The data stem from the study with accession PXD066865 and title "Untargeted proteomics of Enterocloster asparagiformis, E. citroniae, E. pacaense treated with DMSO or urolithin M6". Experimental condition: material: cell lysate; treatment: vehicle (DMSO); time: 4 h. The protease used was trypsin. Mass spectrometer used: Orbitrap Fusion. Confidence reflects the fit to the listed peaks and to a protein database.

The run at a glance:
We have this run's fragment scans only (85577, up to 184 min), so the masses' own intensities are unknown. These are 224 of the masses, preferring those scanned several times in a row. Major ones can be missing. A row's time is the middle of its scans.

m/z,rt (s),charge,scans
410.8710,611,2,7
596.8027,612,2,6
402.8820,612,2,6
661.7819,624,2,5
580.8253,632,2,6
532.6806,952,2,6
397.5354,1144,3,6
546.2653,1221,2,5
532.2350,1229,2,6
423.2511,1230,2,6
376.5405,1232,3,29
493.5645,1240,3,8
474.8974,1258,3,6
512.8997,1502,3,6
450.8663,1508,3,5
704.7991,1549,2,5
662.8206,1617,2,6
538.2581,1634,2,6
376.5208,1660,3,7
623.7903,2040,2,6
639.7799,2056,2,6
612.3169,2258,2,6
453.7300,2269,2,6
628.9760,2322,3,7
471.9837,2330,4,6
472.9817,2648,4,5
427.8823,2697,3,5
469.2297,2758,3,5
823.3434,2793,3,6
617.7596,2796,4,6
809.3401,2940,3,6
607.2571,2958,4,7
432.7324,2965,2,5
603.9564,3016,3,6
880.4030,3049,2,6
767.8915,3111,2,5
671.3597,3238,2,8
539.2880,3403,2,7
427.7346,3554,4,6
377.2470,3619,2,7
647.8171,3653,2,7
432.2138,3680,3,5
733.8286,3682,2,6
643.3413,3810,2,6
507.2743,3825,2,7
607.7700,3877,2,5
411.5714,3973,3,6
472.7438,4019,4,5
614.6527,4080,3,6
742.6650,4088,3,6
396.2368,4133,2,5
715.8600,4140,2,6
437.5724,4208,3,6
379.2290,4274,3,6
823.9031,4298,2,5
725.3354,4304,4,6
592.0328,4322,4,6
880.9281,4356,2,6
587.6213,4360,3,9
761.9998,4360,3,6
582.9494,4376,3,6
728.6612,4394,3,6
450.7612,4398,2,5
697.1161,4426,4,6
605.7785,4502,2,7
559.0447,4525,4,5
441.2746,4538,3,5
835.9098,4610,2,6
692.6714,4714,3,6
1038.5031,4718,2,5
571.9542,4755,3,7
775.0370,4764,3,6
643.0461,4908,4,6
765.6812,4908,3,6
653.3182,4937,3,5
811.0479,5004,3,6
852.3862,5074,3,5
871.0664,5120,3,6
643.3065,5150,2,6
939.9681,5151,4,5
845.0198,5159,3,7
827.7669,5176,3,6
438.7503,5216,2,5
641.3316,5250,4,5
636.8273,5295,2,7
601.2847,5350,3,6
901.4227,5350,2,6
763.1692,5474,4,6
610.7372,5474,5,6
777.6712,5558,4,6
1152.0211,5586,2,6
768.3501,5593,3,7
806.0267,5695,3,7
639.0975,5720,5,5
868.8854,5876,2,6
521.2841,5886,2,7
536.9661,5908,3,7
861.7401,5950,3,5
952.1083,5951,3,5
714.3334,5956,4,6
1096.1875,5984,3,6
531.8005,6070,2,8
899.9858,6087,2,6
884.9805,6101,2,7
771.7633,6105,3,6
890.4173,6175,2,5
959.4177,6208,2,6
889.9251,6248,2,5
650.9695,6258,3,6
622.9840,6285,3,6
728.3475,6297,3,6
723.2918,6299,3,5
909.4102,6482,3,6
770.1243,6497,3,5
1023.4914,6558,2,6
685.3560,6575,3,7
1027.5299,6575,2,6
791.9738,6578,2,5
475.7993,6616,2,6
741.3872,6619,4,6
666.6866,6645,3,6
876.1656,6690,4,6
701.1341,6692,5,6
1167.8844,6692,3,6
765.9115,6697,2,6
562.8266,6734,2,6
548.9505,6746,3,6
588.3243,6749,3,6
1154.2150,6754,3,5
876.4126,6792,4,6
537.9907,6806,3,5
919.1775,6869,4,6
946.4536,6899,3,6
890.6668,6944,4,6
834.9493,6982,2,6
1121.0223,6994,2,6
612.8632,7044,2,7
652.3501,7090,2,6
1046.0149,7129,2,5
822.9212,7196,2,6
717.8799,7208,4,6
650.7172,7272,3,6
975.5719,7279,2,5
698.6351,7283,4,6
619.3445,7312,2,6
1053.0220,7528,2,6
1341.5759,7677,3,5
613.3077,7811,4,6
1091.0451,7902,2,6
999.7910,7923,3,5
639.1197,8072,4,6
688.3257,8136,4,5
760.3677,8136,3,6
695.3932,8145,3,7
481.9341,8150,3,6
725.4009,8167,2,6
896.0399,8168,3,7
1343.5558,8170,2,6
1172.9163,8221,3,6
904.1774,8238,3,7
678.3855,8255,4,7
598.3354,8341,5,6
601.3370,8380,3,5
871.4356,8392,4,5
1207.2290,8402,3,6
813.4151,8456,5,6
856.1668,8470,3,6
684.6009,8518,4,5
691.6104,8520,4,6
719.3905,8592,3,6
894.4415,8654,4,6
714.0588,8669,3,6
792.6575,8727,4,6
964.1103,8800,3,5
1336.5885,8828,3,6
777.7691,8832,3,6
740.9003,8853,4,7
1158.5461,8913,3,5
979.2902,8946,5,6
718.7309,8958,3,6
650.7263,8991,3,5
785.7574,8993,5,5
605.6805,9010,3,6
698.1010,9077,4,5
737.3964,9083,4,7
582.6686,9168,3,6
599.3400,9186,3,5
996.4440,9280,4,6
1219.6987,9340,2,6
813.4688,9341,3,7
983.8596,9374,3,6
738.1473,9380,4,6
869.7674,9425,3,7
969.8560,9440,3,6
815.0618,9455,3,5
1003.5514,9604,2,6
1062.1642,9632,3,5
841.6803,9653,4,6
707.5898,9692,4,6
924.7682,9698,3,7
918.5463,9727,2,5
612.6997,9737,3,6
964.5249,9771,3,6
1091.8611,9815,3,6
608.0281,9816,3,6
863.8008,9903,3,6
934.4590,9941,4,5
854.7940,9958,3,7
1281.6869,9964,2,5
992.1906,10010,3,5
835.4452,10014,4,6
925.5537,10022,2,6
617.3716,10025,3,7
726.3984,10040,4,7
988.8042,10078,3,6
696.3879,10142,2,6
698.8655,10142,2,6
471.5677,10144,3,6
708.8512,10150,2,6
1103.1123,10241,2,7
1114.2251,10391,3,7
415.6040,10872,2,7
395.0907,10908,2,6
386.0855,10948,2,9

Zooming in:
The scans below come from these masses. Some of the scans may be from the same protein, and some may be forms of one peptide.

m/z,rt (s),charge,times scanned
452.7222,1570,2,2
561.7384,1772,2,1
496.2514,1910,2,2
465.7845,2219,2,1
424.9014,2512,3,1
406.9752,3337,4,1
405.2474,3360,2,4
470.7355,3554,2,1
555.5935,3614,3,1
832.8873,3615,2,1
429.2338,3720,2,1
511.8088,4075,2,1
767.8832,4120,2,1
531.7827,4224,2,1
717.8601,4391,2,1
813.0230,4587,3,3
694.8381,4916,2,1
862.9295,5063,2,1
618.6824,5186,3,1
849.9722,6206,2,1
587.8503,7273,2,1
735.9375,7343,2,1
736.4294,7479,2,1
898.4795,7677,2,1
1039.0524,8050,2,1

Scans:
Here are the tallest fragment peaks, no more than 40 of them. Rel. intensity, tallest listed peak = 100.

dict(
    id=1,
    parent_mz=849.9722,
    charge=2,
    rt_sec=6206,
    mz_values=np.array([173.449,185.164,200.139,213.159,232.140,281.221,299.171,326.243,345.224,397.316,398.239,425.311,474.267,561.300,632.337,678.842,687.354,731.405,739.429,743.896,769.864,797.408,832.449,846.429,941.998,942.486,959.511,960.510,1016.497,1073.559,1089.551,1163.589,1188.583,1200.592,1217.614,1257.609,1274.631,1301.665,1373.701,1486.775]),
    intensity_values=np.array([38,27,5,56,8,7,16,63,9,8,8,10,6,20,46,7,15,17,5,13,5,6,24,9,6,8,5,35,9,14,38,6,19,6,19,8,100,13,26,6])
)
Proposed sequence: VLLVGQEQTVASELGR
Posterior probability: 0.99
Fragment matches:
| m/z | ion |
|---|---|
| 232.140 | y2 |
| 345.224 | y3 |
| 474.267 | y4 |
| 561.300 | y5 |
| 632.337 | y6 |
| 731.405 | y7 |
| 832.449 | y8 |
| 960.510 | y9 |
| 1089.551 | y10 |
| 1217.614 | y11 |
| 1274.631 | y12 |
| 1373.701 | y13 |
| 687.354 | y13²⁺ |
| 1486.775 | y14 |
| 743.896 | y14²⁺ |
| 213.159 | b2 |
| 326.243 | b3 |
| 425.311 | b4 |
| 739.429 | b7 |
| 1200.592 | y11-NH3 |
| 1257.609 | y12-NH3 |
| 678.842 | y13-NH3²⁺ |
| 185.164 | a2 |
| 397.316 | a4 |
Another precursor seems to contribute: VAQVLDGGLSVEVEGAR, charge 2, m/z 849.95; its peaks: b3 299.171, b4 398.239, y8 846.429, y9 959.511, y11 1073.559, y12 1188.583, y13 1301.665

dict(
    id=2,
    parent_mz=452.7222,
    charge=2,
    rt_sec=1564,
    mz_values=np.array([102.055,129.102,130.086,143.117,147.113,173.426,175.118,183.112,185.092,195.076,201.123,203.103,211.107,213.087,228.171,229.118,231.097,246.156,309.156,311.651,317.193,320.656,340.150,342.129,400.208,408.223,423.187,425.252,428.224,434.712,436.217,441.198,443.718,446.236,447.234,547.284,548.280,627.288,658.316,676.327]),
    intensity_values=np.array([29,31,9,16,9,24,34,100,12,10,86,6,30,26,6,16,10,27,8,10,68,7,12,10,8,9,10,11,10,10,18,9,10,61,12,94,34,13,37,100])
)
Proposed sequence: EVETEAAR
Posterior probability: 0.99
Fragment matches:
| m/z | ion |
|---|---|
| 175.118 | y1 |
| 246.156 | y2 |
| 317.193 | y3 |
| 446.236 | y4 |
| 547.284 | y5 |
| 676.327 | y6 |
| 229.118 | b2 |
| 428.224 | y4-H2O |
| 658.316 | y6-H2O |
| 211.107 | b2-H2O |
| 340.150 | b3-H2O |
| 441.198 | b4-H2O |
| 102.055 | a1 |
| 201.123 | a2 |
| 443.718 | precursor-H2O²⁺ |
| 203.103 | int(ET-CO) |
| 213.087 | int(ET-H2O) |
| 231.097 | int(ET) |

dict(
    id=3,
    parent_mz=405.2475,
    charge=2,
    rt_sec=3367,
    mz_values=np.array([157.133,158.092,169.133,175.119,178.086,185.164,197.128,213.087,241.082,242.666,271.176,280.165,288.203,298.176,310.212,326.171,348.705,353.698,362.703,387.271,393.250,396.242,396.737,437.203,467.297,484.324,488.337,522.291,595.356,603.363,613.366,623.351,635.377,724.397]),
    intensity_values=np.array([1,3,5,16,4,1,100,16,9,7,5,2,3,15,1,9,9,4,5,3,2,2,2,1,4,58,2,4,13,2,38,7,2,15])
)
Proposed sequence: DPIPVLR
Posterior probability: 0.99
Fragment matches:
| m/z | ion |
|---|---|
| 175.119 | y1 |
| 288.203 | y2 |
| 387.271 | y3 |
| 484.324 | y4 |
| 242.666 | y4²⁺ |
| 213.087 | b2 |
| 326.171 | b3 |
| 522.291 | b5 |
| 635.377 | b6 |
| 158.092 | y1-NH3 |
| 271.176 | y2-NH3 |
| 467.297 | y4-NH3 |
| 298.176 | a3 |
| 396.242 | precursor-H2O²⁺ |
| 396.737 | precursor-NH3²⁺ |
| 169.133 | int(PV-CO) |
| 197.128 | int(PV) |
| 310.212 | int(IPV) |

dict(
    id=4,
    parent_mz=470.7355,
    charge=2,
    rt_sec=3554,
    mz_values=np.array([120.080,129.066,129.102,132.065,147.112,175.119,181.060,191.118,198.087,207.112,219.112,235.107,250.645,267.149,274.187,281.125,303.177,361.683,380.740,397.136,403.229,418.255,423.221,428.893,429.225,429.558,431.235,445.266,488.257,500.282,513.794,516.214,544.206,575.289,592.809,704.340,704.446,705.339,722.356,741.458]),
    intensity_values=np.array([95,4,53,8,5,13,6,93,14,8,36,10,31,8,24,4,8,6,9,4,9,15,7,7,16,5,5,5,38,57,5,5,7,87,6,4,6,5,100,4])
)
Proposed sequence: AFFSGQGAR
Posterior probability: 0.99
Fragment matches:
| m/z | ion |
|---|---|
| 175.119 | y1 |
| 303.177 | y3 |
| 431.235 | y4 |
| 488.257 | y5 |
| 575.289 | y6 |
| 722.356 | y7 |
| 361.683 | y7²⁺ |
| 219.112 | b2 |
| 704.340 | y7-H2O |
| 191.118 | a2 |
| 129.066 | int(GA) |
| 207.112 | int(FS-CO) |
| 235.107 | int(FS) |
| 120.080 | imm. F |

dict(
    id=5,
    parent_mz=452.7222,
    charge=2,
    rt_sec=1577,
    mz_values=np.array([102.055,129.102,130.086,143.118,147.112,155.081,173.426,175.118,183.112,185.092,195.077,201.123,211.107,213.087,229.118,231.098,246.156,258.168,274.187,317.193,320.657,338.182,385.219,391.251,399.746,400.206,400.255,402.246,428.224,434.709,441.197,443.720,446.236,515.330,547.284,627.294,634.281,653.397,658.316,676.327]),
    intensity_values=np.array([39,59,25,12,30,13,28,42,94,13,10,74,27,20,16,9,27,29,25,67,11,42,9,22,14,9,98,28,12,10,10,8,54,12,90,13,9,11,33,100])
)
Same precursor as scan 2 and at about the same time. The peaks in common include scan 2's b2, y1, y2, y3, y4, y5 and y6.
Proposed sequence: EVETEAAR
Posterior probability: 0.99
Fragment matches:
| m/z | ion |
|---|---|
| 175.118 | y1 |
| 246.156 | y2 |
| 317.193 | y3 |
| 446.236 | y4 |
| 547.284 | y5 |
| 676.327 | y6 |
| 229.118 | b2 |
| 428.224 | y4-H2O |
| 658.316 | y6-H2O |
| 211.107 | b2-H2O |
| 441.197 | b4-H2O |
| 102.055 | a1 |
| 201.123 | a2 |
| 443.720 | precursor-H2O²⁺ |
| 213.087 | int(ET-H2O) |
| 231.098 | int(ET) |

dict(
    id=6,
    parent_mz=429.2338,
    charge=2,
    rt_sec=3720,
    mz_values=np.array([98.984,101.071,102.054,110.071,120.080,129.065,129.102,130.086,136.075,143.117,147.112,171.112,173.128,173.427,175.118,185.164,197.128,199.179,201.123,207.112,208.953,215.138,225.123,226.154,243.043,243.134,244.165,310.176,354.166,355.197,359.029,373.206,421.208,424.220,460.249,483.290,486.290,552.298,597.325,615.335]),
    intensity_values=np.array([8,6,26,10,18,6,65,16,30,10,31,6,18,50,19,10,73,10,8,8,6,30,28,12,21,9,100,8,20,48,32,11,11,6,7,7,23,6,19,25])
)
Proposed sequence: ELELEPK
Posterior probability: 0.99
Fragment matches:
| m/z | ion |
|---|---|
| 147.112 | y1 |
| 244.165 | y2 |
| 373.206 | y3 |
| 486.290 | y4 |
| 615.335 | y5 |
| 243.134 | b2 |
| 129.102 | y1-H2O |
| 130.086 | y1-NH3 |
| 226.154 | y2-H2O |
| 355.197 | y3-H2O |
| 597.325 | y5-H2O |
| 225.123 | b2-H2O |
| 354.166 | b3-H2O |
| 102.054 | a1 |
| 215.138 | a2 |

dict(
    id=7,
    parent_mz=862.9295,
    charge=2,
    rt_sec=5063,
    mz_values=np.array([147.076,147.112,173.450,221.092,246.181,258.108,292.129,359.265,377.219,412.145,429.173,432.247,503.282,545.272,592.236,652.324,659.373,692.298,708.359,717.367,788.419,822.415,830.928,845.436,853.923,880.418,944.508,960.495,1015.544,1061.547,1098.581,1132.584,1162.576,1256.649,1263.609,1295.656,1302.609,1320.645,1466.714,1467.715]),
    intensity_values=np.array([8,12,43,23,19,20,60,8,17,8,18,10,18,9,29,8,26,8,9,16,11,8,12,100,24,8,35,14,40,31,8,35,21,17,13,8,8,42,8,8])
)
Proposed sequence: YGALGTM(ox)AVGEGGGELVK
Posterior probability: 0.98
Fragment matches:
| m/z | ion |
|---|---|
| 147.112 | y1 |
| 246.181 | y2 |
| 359.265 | y3 |
| 659.373 | y7 |
| 788.419 | y8 |
| 845.436 | y9 |
| 944.508 | y10 |
| 1015.544 | y11 |
| 1162.576 | y12 |
| 1263.609 | y13 |
| 1320.645 | y14 |
| 717.367 | y15²⁺ |
| 221.092 | b2 |
| 292.129 | b3 |
| 880.418 | b9 |
| 1098.581 | y12-CH4SO |
| 1256.649 | y14-CH4SO |
| 708.359 | y15-H2O²⁺ |
| 545.272 | b6-H2O |
| 692.298 | b7-H2O |
| 830.928 | precursor-CH4SO²⁺ |
| 853.923 | precursor-H2O²⁺ |

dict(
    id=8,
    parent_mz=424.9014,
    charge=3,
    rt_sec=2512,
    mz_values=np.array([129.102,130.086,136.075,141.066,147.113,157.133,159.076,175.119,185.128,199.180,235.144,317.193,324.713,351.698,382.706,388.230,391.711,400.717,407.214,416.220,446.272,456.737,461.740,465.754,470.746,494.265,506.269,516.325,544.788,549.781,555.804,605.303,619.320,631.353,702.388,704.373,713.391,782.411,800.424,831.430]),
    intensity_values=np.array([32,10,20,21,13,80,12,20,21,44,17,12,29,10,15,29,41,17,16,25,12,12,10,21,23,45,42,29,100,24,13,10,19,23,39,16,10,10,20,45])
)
Proposed sequence: ALTGVEADKAAAR
Posterior probability: 0.99
Fragment matches:
| m/z | ion |
|---|---|
| 175.119 | y1 |
| 317.193 | y3 |
| 388.230 | y4 |
| 516.325 | y5 |
| 631.353 | y6 |
| 702.388 | y7 |
| 351.698 | y7²⁺ |
| 831.430 | y8 |
| 416.220 | y8²⁺ |
| 465.754 | y9²⁺ |
| 494.265 | y10²⁺ |
| 544.788 | y11²⁺ |
| 185.128 | b2 |
| 407.214 | y8-H2O²⁺ |
| 157.133 | a2 |
| 141.066 | int(TG-H2O) |
| 159.076 | int(TG) |

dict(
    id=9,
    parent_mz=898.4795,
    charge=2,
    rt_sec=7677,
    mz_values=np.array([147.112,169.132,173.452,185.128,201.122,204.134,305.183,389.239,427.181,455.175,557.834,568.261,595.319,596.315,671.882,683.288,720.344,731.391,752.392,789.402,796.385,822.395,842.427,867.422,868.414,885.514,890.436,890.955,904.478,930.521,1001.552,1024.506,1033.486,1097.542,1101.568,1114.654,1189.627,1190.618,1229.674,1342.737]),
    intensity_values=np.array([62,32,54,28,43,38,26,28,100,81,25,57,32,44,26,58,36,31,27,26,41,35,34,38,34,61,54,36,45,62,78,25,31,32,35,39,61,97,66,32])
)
Proposed sequence: unknown

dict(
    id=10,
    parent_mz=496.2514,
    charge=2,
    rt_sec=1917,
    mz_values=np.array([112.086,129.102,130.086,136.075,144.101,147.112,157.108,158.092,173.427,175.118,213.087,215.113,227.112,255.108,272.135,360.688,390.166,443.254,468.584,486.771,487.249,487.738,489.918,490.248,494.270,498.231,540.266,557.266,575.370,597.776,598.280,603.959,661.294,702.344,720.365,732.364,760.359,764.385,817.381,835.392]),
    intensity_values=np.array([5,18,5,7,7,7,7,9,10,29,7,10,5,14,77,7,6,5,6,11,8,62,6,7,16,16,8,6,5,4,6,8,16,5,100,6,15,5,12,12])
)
Proposed sequence: RDPEYVGR
Posterior probability: 0.99
Fragment matches:
| m/z | ion |
|---|---|
| 175.118 | y1 |
| 494.270 | y4 |
| 720.365 | y6 |
| 360.688 | y6²⁺ |
| 835.392 | y7 |
| 272.135 | b2 |
| 498.231 | b4 |
| 661.294 | b5 |
| 760.359 | b6 |
| 817.381 | b7 |
| 157.108 | y1-H2O |
| 158.092 | y1-NH3 |
| 215.113 | y2-NH3 |
| 255.108 | b2-NH3 |
| 732.364 | a6 |
| 487.249 | precursor-H2O²⁺ |
| 487.738 | precursor-NH3²⁺ |
| 213.087 | int(DP) |
| 390.166 | int(PEY) |
| 112.086 | imm. R-NH3 |
| 136.075 | imm. Y |

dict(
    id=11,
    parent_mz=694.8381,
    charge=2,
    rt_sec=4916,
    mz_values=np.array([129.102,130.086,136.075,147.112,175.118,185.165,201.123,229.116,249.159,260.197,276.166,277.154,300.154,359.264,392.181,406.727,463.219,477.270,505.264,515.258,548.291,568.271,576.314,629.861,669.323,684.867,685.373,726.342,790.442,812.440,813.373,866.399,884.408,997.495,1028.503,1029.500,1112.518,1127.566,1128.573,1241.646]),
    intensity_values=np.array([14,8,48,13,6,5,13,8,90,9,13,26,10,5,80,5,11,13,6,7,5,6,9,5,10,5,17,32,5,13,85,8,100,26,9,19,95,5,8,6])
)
Proposed sequence: YIDIASGTYETR
Posterior probability: 0.99
Fragment matches:
| m/z | ion |
|---|---|
| 175.118 | y1 |
| 276.166 | y2 |
| 568.271 | y4 |
| 669.323 | y5 |
| 726.342 | y6 |
| 813.373 | y7 |
| 884.408 | y8 |
| 997.495 | y9 |
| 1112.518 | y10 |
| 277.154 | b2 |
| 392.181 | b3 |
| 505.264 | b4 |
| 866.399 | y8-H2O |
| 249.159 | a2 |
| 477.270 | a4 |
| 201.123 | int(ID-CO) |
| 229.116 | int(ID) |
| 300.154 | int(DIA) |
| 136.075 | imm. Y |

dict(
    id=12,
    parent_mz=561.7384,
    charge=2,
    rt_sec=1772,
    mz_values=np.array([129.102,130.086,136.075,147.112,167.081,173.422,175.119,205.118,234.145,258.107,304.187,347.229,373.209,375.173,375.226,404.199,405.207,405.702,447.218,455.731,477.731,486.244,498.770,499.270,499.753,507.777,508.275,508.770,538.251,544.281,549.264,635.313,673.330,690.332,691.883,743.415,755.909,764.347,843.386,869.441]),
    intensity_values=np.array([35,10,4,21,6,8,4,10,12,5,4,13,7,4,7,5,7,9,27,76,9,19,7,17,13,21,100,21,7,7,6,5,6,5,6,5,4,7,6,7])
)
Proposed sequence: no reliable match

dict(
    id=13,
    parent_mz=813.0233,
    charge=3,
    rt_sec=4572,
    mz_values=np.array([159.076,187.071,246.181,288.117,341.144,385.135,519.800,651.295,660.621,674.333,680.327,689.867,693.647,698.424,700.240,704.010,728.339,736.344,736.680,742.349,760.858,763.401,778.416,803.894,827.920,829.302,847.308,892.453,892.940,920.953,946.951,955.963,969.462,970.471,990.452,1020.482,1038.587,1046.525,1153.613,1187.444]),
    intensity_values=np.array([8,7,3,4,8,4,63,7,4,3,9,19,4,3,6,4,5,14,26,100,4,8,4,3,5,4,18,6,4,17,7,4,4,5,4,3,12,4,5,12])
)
Proposed sequence: unknown

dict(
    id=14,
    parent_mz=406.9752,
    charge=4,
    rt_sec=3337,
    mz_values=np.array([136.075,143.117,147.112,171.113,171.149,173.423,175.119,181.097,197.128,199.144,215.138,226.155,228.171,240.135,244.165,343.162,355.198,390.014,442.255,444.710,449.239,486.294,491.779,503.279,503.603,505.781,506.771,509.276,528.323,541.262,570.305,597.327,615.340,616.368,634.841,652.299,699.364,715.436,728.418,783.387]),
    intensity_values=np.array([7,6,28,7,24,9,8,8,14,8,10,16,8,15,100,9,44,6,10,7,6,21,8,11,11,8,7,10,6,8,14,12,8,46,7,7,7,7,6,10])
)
Relative to scan 6, this peptide measures about 767.42 Da heavier. Shared peaks include that scan's y1, y2, y4 and y5.
Proposed sequence: VKEGPEKELELEPK
Posterior probability: 0.99
Fragment matches:
| m/z | ion |
|---|---|
| 147.112 | y1 |
| 244.165 | y2 |
| 486.294 | y4 |
| 615.340 | y5 |
| 728.418 | y6 |
| 634.841 | y11²⁺ |
| 699.364 | y12²⁺ |
| 509.276 | y13³⁺ |
| 228.171 | b2 |
| 449.239 | b8²⁺ |
| 505.781 | b9²⁺ |
| 570.305 | b10²⁺ |
| 226.155 | y2-H2O |
| 355.198 | y3-H2O |
| 597.327 | y5-H2O |

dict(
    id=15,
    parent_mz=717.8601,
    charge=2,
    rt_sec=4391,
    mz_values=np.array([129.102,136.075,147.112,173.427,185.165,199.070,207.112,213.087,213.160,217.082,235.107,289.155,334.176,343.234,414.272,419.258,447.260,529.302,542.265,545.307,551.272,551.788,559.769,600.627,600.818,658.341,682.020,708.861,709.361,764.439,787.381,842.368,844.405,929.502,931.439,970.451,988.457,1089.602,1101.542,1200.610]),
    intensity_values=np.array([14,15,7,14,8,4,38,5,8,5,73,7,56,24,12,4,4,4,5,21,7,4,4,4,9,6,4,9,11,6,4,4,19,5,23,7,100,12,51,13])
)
Proposed sequence: AYVLGSGEEDAPVK
Posterior probability: 0.99
Fragment matches:
| m/z | ion |
|---|---|
| 147.112 | y1 |
| 343.234 | y3 |
| 414.272 | y4 |
| 529.302 | y5 |
| 658.341 | y6 |
| 787.381 | y7 |
| 844.405 | y8 |
| 931.439 | y9 |
| 988.457 | y10 |
| 1101.542 | y11 |
| 551.272 | y11²⁺ |
| 1200.610 | y12 |
| 235.107 | b2 |
| 334.176 | b3 |
| 447.260 | b4 |
| 129.102 | y1-H2O |
| 970.451 | y10-H2O |
| 542.265 | y11-H2O²⁺ |
| 207.112 | a2 |
| 708.861 | precursor-H2O²⁺ |
| 185.165 | int(VL-CO) |
| 213.160 | int(VL) |
| 136.075 | imm. Y |
| 709.361 | precursor-H2O²⁺ isotope |

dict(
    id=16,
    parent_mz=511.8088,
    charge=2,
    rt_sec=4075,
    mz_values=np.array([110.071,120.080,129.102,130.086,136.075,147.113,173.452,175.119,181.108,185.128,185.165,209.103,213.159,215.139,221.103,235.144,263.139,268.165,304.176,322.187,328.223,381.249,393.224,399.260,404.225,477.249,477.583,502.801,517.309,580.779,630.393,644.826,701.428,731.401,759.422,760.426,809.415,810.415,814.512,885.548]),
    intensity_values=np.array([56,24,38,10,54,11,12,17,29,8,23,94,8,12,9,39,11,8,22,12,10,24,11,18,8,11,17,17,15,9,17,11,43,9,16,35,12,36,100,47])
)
Proposed sequence: HALALLSAAR
Posterior probability: 0.99
Fragment matches:
| m/z | ion |
|---|---|
| 175.119 | y1 |
| 404.225 | y4 |
| 517.309 | y5 |
| 630.393 | y6 |
| 701.428 | y7 |
| 814.512 | y8 |
| 885.548 | y9 |
| 209.103 | b2 |
| 322.187 | b3 |
| 393.224 | b4 |
| 304.176 | b3-H2O |
| 181.108 | a2 |
| 502.801 | precursor-H2O²⁺ |
| 185.128 | int(AL) |
| 110.071 | imm. H |

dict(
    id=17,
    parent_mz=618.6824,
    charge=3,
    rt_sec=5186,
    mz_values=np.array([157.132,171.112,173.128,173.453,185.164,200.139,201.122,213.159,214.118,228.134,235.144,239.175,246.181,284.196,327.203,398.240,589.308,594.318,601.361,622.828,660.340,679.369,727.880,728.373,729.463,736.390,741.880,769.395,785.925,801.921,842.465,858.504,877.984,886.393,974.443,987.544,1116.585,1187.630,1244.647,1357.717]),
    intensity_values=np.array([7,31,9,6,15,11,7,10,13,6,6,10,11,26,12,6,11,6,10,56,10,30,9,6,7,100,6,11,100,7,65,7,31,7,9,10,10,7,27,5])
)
Proposed sequence: VAIVNIGAEEEKGNALVK
Posterior probability: 0.99
Fragment matches:
| m/z | ion |
|---|---|
| 246.181 | y2 |
| 601.361 | y6 |
| 729.463 | y7 |
| 858.504 | y8 |
| 987.544 | y9 |
| 1116.585 | y10 |
| 1187.630 | y11 |
| 594.318 | y11²⁺ |
| 1244.647 | y12 |
| 622.828 | y12²⁺ |
| 679.369 | y13²⁺ |
| 736.390 | y14²⁺ |
| 785.925 | y15²⁺ |
| 842.465 | y16²⁺ |
| 877.984 | y17²⁺ |
| 171.112 | b2 |
| 284.196 | b3 |
| 727.880 | y14-NH3²⁺ |
| 185.164 | int(IV-CO) |
| 200.139 | int(NI-CO) |
| 213.159 | int(IV) |
| 214.118 | int(VN) |
| 228.134 | int(NI) |
| 327.203 | int(IVN) |
| 398.240 | int(AIVN) |

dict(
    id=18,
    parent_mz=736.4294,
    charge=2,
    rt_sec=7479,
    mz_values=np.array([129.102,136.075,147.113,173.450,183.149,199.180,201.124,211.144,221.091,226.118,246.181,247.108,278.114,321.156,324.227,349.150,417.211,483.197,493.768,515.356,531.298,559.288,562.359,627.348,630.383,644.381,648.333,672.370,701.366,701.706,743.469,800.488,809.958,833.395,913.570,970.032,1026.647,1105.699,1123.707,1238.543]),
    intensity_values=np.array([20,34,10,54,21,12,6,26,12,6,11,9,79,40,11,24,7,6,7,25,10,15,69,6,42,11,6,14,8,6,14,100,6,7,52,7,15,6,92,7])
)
Proposed sequence: YGGAPLLGLN(deam)GLVVK
Posterior probability: 0.99
Fragment matches:
| m/z | ion |
|---|---|
| 147.113 | y1 |
| 246.181 | y2 |
| 515.356 | y5 |
| 630.383 | y6 |
| 743.469 | y7 |
| 800.488 | y8 |
| 913.570 | y9 |
| 1026.647 | y10 |
| 1123.707 | y11 |
| 562.359 | y11²⁺ |
| 221.091 | b2 |
| 278.114 | b3 |
| 349.150 | b4 |
| 559.288 | b6 |
| 672.370 | b7 |
| 129.102 | y1-H2O |
| 321.156 | a4 |
| 644.381 | a7 |
| 183.149 | int(PL-CO) |
| 211.144 | int(PL) |
| 226.118 | int(GAP) |
| 324.227 | int(PLL) |
| 136.075 | imm. Y |

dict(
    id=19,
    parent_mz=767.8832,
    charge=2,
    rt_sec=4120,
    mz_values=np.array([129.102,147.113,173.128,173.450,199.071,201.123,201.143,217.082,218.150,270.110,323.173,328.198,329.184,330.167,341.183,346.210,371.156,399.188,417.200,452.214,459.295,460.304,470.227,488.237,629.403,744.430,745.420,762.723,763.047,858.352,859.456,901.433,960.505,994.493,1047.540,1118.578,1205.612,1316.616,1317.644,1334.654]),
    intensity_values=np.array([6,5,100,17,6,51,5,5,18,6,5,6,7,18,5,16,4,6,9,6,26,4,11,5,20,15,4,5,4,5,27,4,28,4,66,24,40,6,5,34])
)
Proposed sequence: TVESASTDDGILQAK
Posterior probability: 0.99
Fragment matches:
| m/z | ion |
|---|---|
| 147.113 | y1 |
| 218.150 | y2 |
| 346.210 | y3 |
| 459.295 | y4 |
| 629.403 | y6 |
| 744.430 | y7 |
| 859.456 | y8 |
| 960.505 | y9 |
| 1047.540 | y10 |
| 1118.578 | y11 |
| 1205.612 | y12 |
| 1334.654 | y13 |
| 201.123 | b2 |
| 330.167 | b3 |
| 417.200 | b4 |
| 488.237 | b5 |
| 129.102 | y1-H2O |
| 328.198 | y3-H2O |
| 329.184 | y3-NH3 |
| 399.188 | b4-H2O |
| 470.227 | b5-H2O |
| 173.128 | a2 |
| 199.071 | int(ES-H2O) |
| 217.082 | int(ES) |

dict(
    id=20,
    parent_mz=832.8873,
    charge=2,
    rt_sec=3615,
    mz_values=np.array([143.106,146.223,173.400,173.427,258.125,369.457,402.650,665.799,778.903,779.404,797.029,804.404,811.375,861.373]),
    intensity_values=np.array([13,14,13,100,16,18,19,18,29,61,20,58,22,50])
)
Proposed sequence: SREFEPDGPNYTPR
Posterior probability: 0.60
Fragment matches:
| m/z | ion |
|---|---|
| 804.404 | y7 |
| 861.373 | b7 |

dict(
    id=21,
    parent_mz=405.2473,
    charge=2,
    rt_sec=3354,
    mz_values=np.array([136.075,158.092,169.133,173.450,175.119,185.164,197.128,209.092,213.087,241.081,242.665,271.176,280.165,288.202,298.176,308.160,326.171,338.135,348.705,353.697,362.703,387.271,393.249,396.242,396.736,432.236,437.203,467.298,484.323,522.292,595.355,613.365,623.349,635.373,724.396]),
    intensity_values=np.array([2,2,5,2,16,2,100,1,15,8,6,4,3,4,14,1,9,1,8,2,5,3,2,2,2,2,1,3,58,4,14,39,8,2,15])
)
The same precursor as scan 3 and at about the same time. Recurring here: scan 3's b3, b5, b6, y1, y2, y3, y4 and y4²⁺.
Proposed sequence: DPIPVLR
Posterior probability: 0.99
Fragment matches:
| m/z | ion |
|---|---|
| 175.119 | y1 |
| 288.202 | y2 |
| 387.271 | y3 |
| 484.323 | y4 |
| 242.665 | y4²⁺ |
| 213.087 | b2 |
| 326.171 | b3 |
| 522.292 | b5 |
| 635.373 | b6 |
| 158.092 | y1-NH3 |
| 271.176 | y2-NH3 |
| 467.298 | y4-NH3 |
| 308.160 | b3-H2O |
| 298.176 | a3 |
| 396.242 | precursor-H2O²⁺ |
| 396.736 | precursor-NH3²⁺ |

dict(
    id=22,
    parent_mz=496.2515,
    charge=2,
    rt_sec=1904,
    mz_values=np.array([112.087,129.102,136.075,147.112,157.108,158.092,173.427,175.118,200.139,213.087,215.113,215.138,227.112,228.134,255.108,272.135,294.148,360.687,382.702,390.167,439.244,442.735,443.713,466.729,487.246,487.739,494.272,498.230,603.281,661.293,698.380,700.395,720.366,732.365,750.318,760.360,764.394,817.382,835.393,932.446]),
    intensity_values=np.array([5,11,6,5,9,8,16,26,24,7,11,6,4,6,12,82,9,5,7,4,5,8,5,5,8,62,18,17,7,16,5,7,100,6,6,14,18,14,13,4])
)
The same precursor as scan 10 and at about the same time. Recurring here: that scan's b5, b6, b7, y1, y4, y6, y6²⁺ and y7.
Proposed sequence: RDPEYVGR
Posterior probability: 0.99
Fragment matches:
| m/z | ion |
|---|---|
| 175.118 | y1 |
| 494.272 | y4 |
| 720.366 | y6 |
| 360.687 | y6²⁺ |
| 835.393 | y7 |
| 272.135 | b2 |
| 498.230 | b4 |
| 661.293 | b5 |
| 760.360 | b6 |
| 817.382 | b7 |
| 157.108 | y1-H2O |
| 158.092 | y1-NH3 |
| 215.113 | y2-NH3 |
| 255.108 | b2-NH3 |
| 732.365 | a6 |
| 487.246 | precursor-H2O²⁺ |
| 487.739 | precursor-NH3²⁺ |
| 213.087 | int(DP) |
| 390.167 | int(PEY) |
| 112.087 | imm. R-NH3 |
| 136.075 | imm. Y |

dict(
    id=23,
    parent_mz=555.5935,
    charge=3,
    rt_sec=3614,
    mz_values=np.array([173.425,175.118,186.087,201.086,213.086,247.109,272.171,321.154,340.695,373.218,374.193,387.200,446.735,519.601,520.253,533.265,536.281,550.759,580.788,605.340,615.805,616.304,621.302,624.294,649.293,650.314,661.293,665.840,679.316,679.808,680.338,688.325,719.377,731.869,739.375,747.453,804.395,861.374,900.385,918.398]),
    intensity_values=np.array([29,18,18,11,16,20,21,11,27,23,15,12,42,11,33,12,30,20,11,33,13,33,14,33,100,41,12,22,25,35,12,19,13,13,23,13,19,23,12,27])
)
Proposed sequence: SREFEPDGPNYTPR
Posterior probability: 0.99
Fragment matches:
| m/z | ion |
|---|---|
| 175.118 | y1 |
| 272.171 | y2 |
| 373.218 | y3 |
| 536.281 | y4 |
| 650.314 | y5 |
| 374.193 | y6²⁺ |
| 804.395 | y7 |
| 520.253 | b4 |
| 649.293 | b5 |
| 861.374 | b7 |
| 918.398 | b8 |
| 900.385 | b8-H2O |
| 621.302 | a5 |

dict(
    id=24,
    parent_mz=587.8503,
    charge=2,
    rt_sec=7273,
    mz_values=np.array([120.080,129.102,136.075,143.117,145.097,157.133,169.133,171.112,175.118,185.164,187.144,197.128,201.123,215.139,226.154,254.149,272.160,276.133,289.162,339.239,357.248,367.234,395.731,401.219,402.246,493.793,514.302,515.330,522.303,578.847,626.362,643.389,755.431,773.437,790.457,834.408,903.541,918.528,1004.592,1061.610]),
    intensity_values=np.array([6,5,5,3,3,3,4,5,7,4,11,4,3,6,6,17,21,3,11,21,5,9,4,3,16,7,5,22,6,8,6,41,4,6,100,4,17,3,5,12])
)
Proposed sequence: LGTIFQLINR
Posterior probability: 0.99
Fragment matches:
| m/z | ion |
|---|---|
| 175.118 | y1 |
| 289.162 | y2 |
| 402.246 | y3 |
| 515.330 | y4 |
| 643.389 | y5 |
| 790.457 | y6 |
| 395.731 | y6²⁺ |
| 903.541 | y7 |
| 1004.592 | y8 |
| 1061.610 | y9 |
| 171.112 | b2 |
| 272.160 | b3 |
| 626.362 | y5-NH3 |
| 773.437 | y6-NH3 |
| 493.793 | y8-H2O²⁺ |
| 522.303 | y9-H2O²⁺ |
| 254.149 | b3-H2O |
| 367.234 | b4-H2O |
| 514.302 | b5-H2O |
| 143.117 | a2 |
| 578.847 | precursor-H2O²⁺ |
| 187.144 | int(TI-CO) |
| 197.128 | int(TI-H2O) |
| 215.139 | int(TI) |
| 276.133 | int(FQ) |
| 120.080 | imm. F |

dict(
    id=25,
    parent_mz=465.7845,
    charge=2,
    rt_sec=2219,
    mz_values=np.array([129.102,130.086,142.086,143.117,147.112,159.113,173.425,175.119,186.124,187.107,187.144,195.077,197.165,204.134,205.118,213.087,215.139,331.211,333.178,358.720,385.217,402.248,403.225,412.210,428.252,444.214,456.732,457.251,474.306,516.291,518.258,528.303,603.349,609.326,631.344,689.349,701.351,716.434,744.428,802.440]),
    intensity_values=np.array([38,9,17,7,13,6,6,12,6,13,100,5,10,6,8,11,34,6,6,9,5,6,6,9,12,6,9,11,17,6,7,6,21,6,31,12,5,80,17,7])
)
Proposed sequence: TILEAAGKK
Posterior probability: 0.98
Fragment matches:
| m/z | ion |
|---|---|
| 147.112 | y1 |
| 474.306 | y5 |
| 603.349 | y6 |
| 716.434 | y7 |
| 358.720 | y7²⁺ |
| 215.139 | b2 |
| 528.303 | b5 |
| 129.102 | y1-H2O |
| 130.086 | y1-NH3 |
| 187.144 | a2 |
| 186.124 | int(GK) |

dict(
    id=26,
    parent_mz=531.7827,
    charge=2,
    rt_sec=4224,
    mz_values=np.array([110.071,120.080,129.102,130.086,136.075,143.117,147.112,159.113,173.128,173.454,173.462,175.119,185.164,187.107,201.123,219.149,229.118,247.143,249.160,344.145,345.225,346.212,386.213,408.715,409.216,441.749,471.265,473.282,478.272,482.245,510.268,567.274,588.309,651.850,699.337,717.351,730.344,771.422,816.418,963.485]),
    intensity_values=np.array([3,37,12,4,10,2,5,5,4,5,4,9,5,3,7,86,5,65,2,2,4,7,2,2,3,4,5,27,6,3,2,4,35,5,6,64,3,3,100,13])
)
Proposed sequence: VFVEDGAGIR
Posterior probability: 0.99
Fragment matches:
| m/z | ion |
|---|---|
| 175.119 | y1 |
| 345.225 | y3 |
| 473.282 | y5 |
| 588.309 | y6 |
| 717.351 | y7 |
| 816.418 | y8 |
| 408.715 | y8²⁺ |
| 963.485 | y9 |
| 482.245 | y9²⁺ |
| 247.143 | b2 |
| 346.212 | b3 |
| 699.337 | y7-H2O |
| 219.149 | a2 |
| 201.123 | int(VE-CO) |
| 229.118 | int(VE) |
| 344.145 | int(VED) |
| 120.080 | imm. F |

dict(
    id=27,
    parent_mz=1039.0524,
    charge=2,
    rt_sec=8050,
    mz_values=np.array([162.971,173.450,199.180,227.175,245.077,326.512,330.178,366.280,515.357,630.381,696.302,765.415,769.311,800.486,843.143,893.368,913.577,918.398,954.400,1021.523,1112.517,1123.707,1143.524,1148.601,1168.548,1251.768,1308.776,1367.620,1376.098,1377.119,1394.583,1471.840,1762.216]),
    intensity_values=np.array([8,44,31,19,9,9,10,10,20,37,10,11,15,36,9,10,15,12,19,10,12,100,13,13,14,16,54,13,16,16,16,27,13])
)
Relative to scan 18, the neutral mass is about 605.25 Da heavier. Shared peaks include that scan's y5, y6, y8, y9 and y11. Moved by the same mass: that scan's b4 to 954.400 (b10 here).
Proposed sequence: AFDGSQYGGAPLLGLN(deam)GLVVK
Posterior probability: 0.90
Fragment matches:
| m/z | ion |
|---|---|
| 515.357 | y5 |
| 630.381 | y6 |
| 800.486 | y8 |
| 913.577 | y9 |
| 1123.707 | y11 |
| 1251.768 | y13 |
| 1308.776 | y14 |
| 1471.840 | y15 |
| 769.311 | b7 |
| 954.400 | b10 |
| 199.180 | int(LL-CO) |
| 227.175 | int(LL) |

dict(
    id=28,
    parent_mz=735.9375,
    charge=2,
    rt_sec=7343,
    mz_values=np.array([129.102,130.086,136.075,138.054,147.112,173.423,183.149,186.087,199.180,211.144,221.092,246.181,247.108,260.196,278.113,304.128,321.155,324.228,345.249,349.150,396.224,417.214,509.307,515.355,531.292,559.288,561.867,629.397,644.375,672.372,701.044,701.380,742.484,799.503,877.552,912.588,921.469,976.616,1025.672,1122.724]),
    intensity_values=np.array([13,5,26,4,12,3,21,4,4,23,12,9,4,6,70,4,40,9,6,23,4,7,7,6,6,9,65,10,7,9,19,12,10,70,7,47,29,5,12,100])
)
Compared with scan 18, this peptide measures about 0.98 Da lighter. Recurring here: scan 18's b2, b3, b4, b6, b7, y1, y2 and y5. Moved by the same mass: that scan's y6 to 629.397, y7 to 742.484, y8 to 799.503, y9 to 912.588, y10 to 1025.672.
Proposed sequence: YGGAPLLGLNGLVVK
Posterior probability: 0.99
Fragment matches:
| m/z | ion |
|---|---|
| 147.112 | y1 |
| 246.181 | y2 |
| 345.249 | y3 |
| 515.355 | y5 |
| 629.397 | y6 |
| 742.484 | y7 |
| 799.503 | y8 |
| 912.588 | y9 |
| 1025.672 | y10 |
| 1122.724 | y11 |
| 561.867 | y11²⁺ |
| 221.092 | b2 |
| 278.113 | b3 |
| 349.150 | b4 |
| 559.288 | b6 |
| 672.372 | b7 |
| 129.102 | y1-H2O |
| 130.086 | y1-NH3 |
| 321.155 | a4 |
| 531.292 | a6 |
| 644.375 | a7 |
| 183.149 | int(PL-CO) |
| 186.087 | int(GGA) |
| 211.144 | int(PL) |
| 324.228 | int(PLL) |
| 136.075 | imm. Y |

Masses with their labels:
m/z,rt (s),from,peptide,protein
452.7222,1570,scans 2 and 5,EVETEAAR,Hydratase (A0A3E2VLB9)
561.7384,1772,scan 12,unknown,-
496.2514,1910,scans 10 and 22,RDPEYVGR,Hydratase (A0A3E2VLB9)
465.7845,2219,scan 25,TILEAAGKK,"UDP-N-acetylmuramoyl-L-alanyl-D-glutamate--2, 6-diaminopimelate ligase (A0ABV1DE09)"
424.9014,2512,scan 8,ALTGVEADKAAAR,Hydratase (A0A3E2VLB9)
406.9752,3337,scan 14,VKEGPEKELELEPK,Hydratase (A0A3E2VLB9)
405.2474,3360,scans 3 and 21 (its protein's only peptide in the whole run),DPIPVLR,pepD (rests on one peptide)
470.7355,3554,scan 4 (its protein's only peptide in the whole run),AFFSGQGAR,L-2-amino-thiazoline-4-carboxylic acid hydrolase (A0ABV1D3H0) (rests on one peptide)
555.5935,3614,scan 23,SREFEPDGPNYTPR,Putative IMP cyclohydrolase (C0D9D8)
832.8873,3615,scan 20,SREFEPDGPNYTPR (uncertain),"Putative IMP cyclohydrolase (C0D9D8), if the peptide is right"
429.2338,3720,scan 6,ELELEPK,Hydratase (A0A3E2VLB9)
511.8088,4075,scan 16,HALALLSAAR,"UDP-N-acetylmuramoyl-L-alanyl-D-glutamate--2, 6-diaminopimelate ligase (A0ABV1DE09)"
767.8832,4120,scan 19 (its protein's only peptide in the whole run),TVESASTDDGILQAK,queA (rests on one peptide)
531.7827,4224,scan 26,VFVEDGAGIR,Putative IMP cyclohydrolase (C0D9D8)
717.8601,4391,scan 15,AYVLGSGEEDAPVK,Hydratase (A0A3E2VLB9)
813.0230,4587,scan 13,unknown,-
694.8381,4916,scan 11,YIDIASGTYETR,Putative IMP cyclohydrolase (C0D9D8)
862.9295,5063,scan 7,YGALGTM(ox)AVGEGGGELVK,Hydratase (A0A3E2VLB9)
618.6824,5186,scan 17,VAIVNIGAEEEKGNALVK,plsX
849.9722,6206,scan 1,VLLVGQEQTVASELGR,plsX
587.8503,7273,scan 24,LGTIFQLINR,Hydratase (A0A3E2VLB9)
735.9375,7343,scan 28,YGGAPLLGLNGLVVK,plsX
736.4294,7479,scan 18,YGGAPLLGLN(deam)GLVVK,plsX
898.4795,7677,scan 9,unknown,-
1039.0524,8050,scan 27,AFDGSQYGGAPLLGLN(deam)GLVVK,plsX

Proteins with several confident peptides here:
- Scans 1, 17, 18, 27 and 28: 4 peptides of Phosphate acyltransferase (plsX, A0A3E2VH95, Enterocloster citroniae). These scans cover residues 34-49, 176-193 and 276-296 of its 335 residues.
- Scans 2, 5, 6, 7, 8, 10, 14, 15, 22 and 24: 8 peptides of Hydratase (ABID13_001112, A0A3E2VLB9, Enterocloster citroniae). These scans cover residues 28-40, 161-178, 331-338, 586-593, 605-628 and 726-739 of its 769 residues.
- Scans 11, 23 and 26: 3 peptides of Putative IMP cyclohydrolase (CLOSTASPAR_05887, C0D9D8, [Clostridium] asparagiforme). These scans cover residues 48-57, 111-124 and 220-231 of its 237 residues. Scan 20 may belong here too.
- Scans 16 and 25: 2 peptides of UDP-N-acetylmuramoyl-L-alanyl-D-glutamate--2, 6-diaminopimelate ligase (WMQ36_27010, A0ABV1DE09, Enterocloster hominis). These scans cover residues 101-110 and 138-146 of its 503 residues.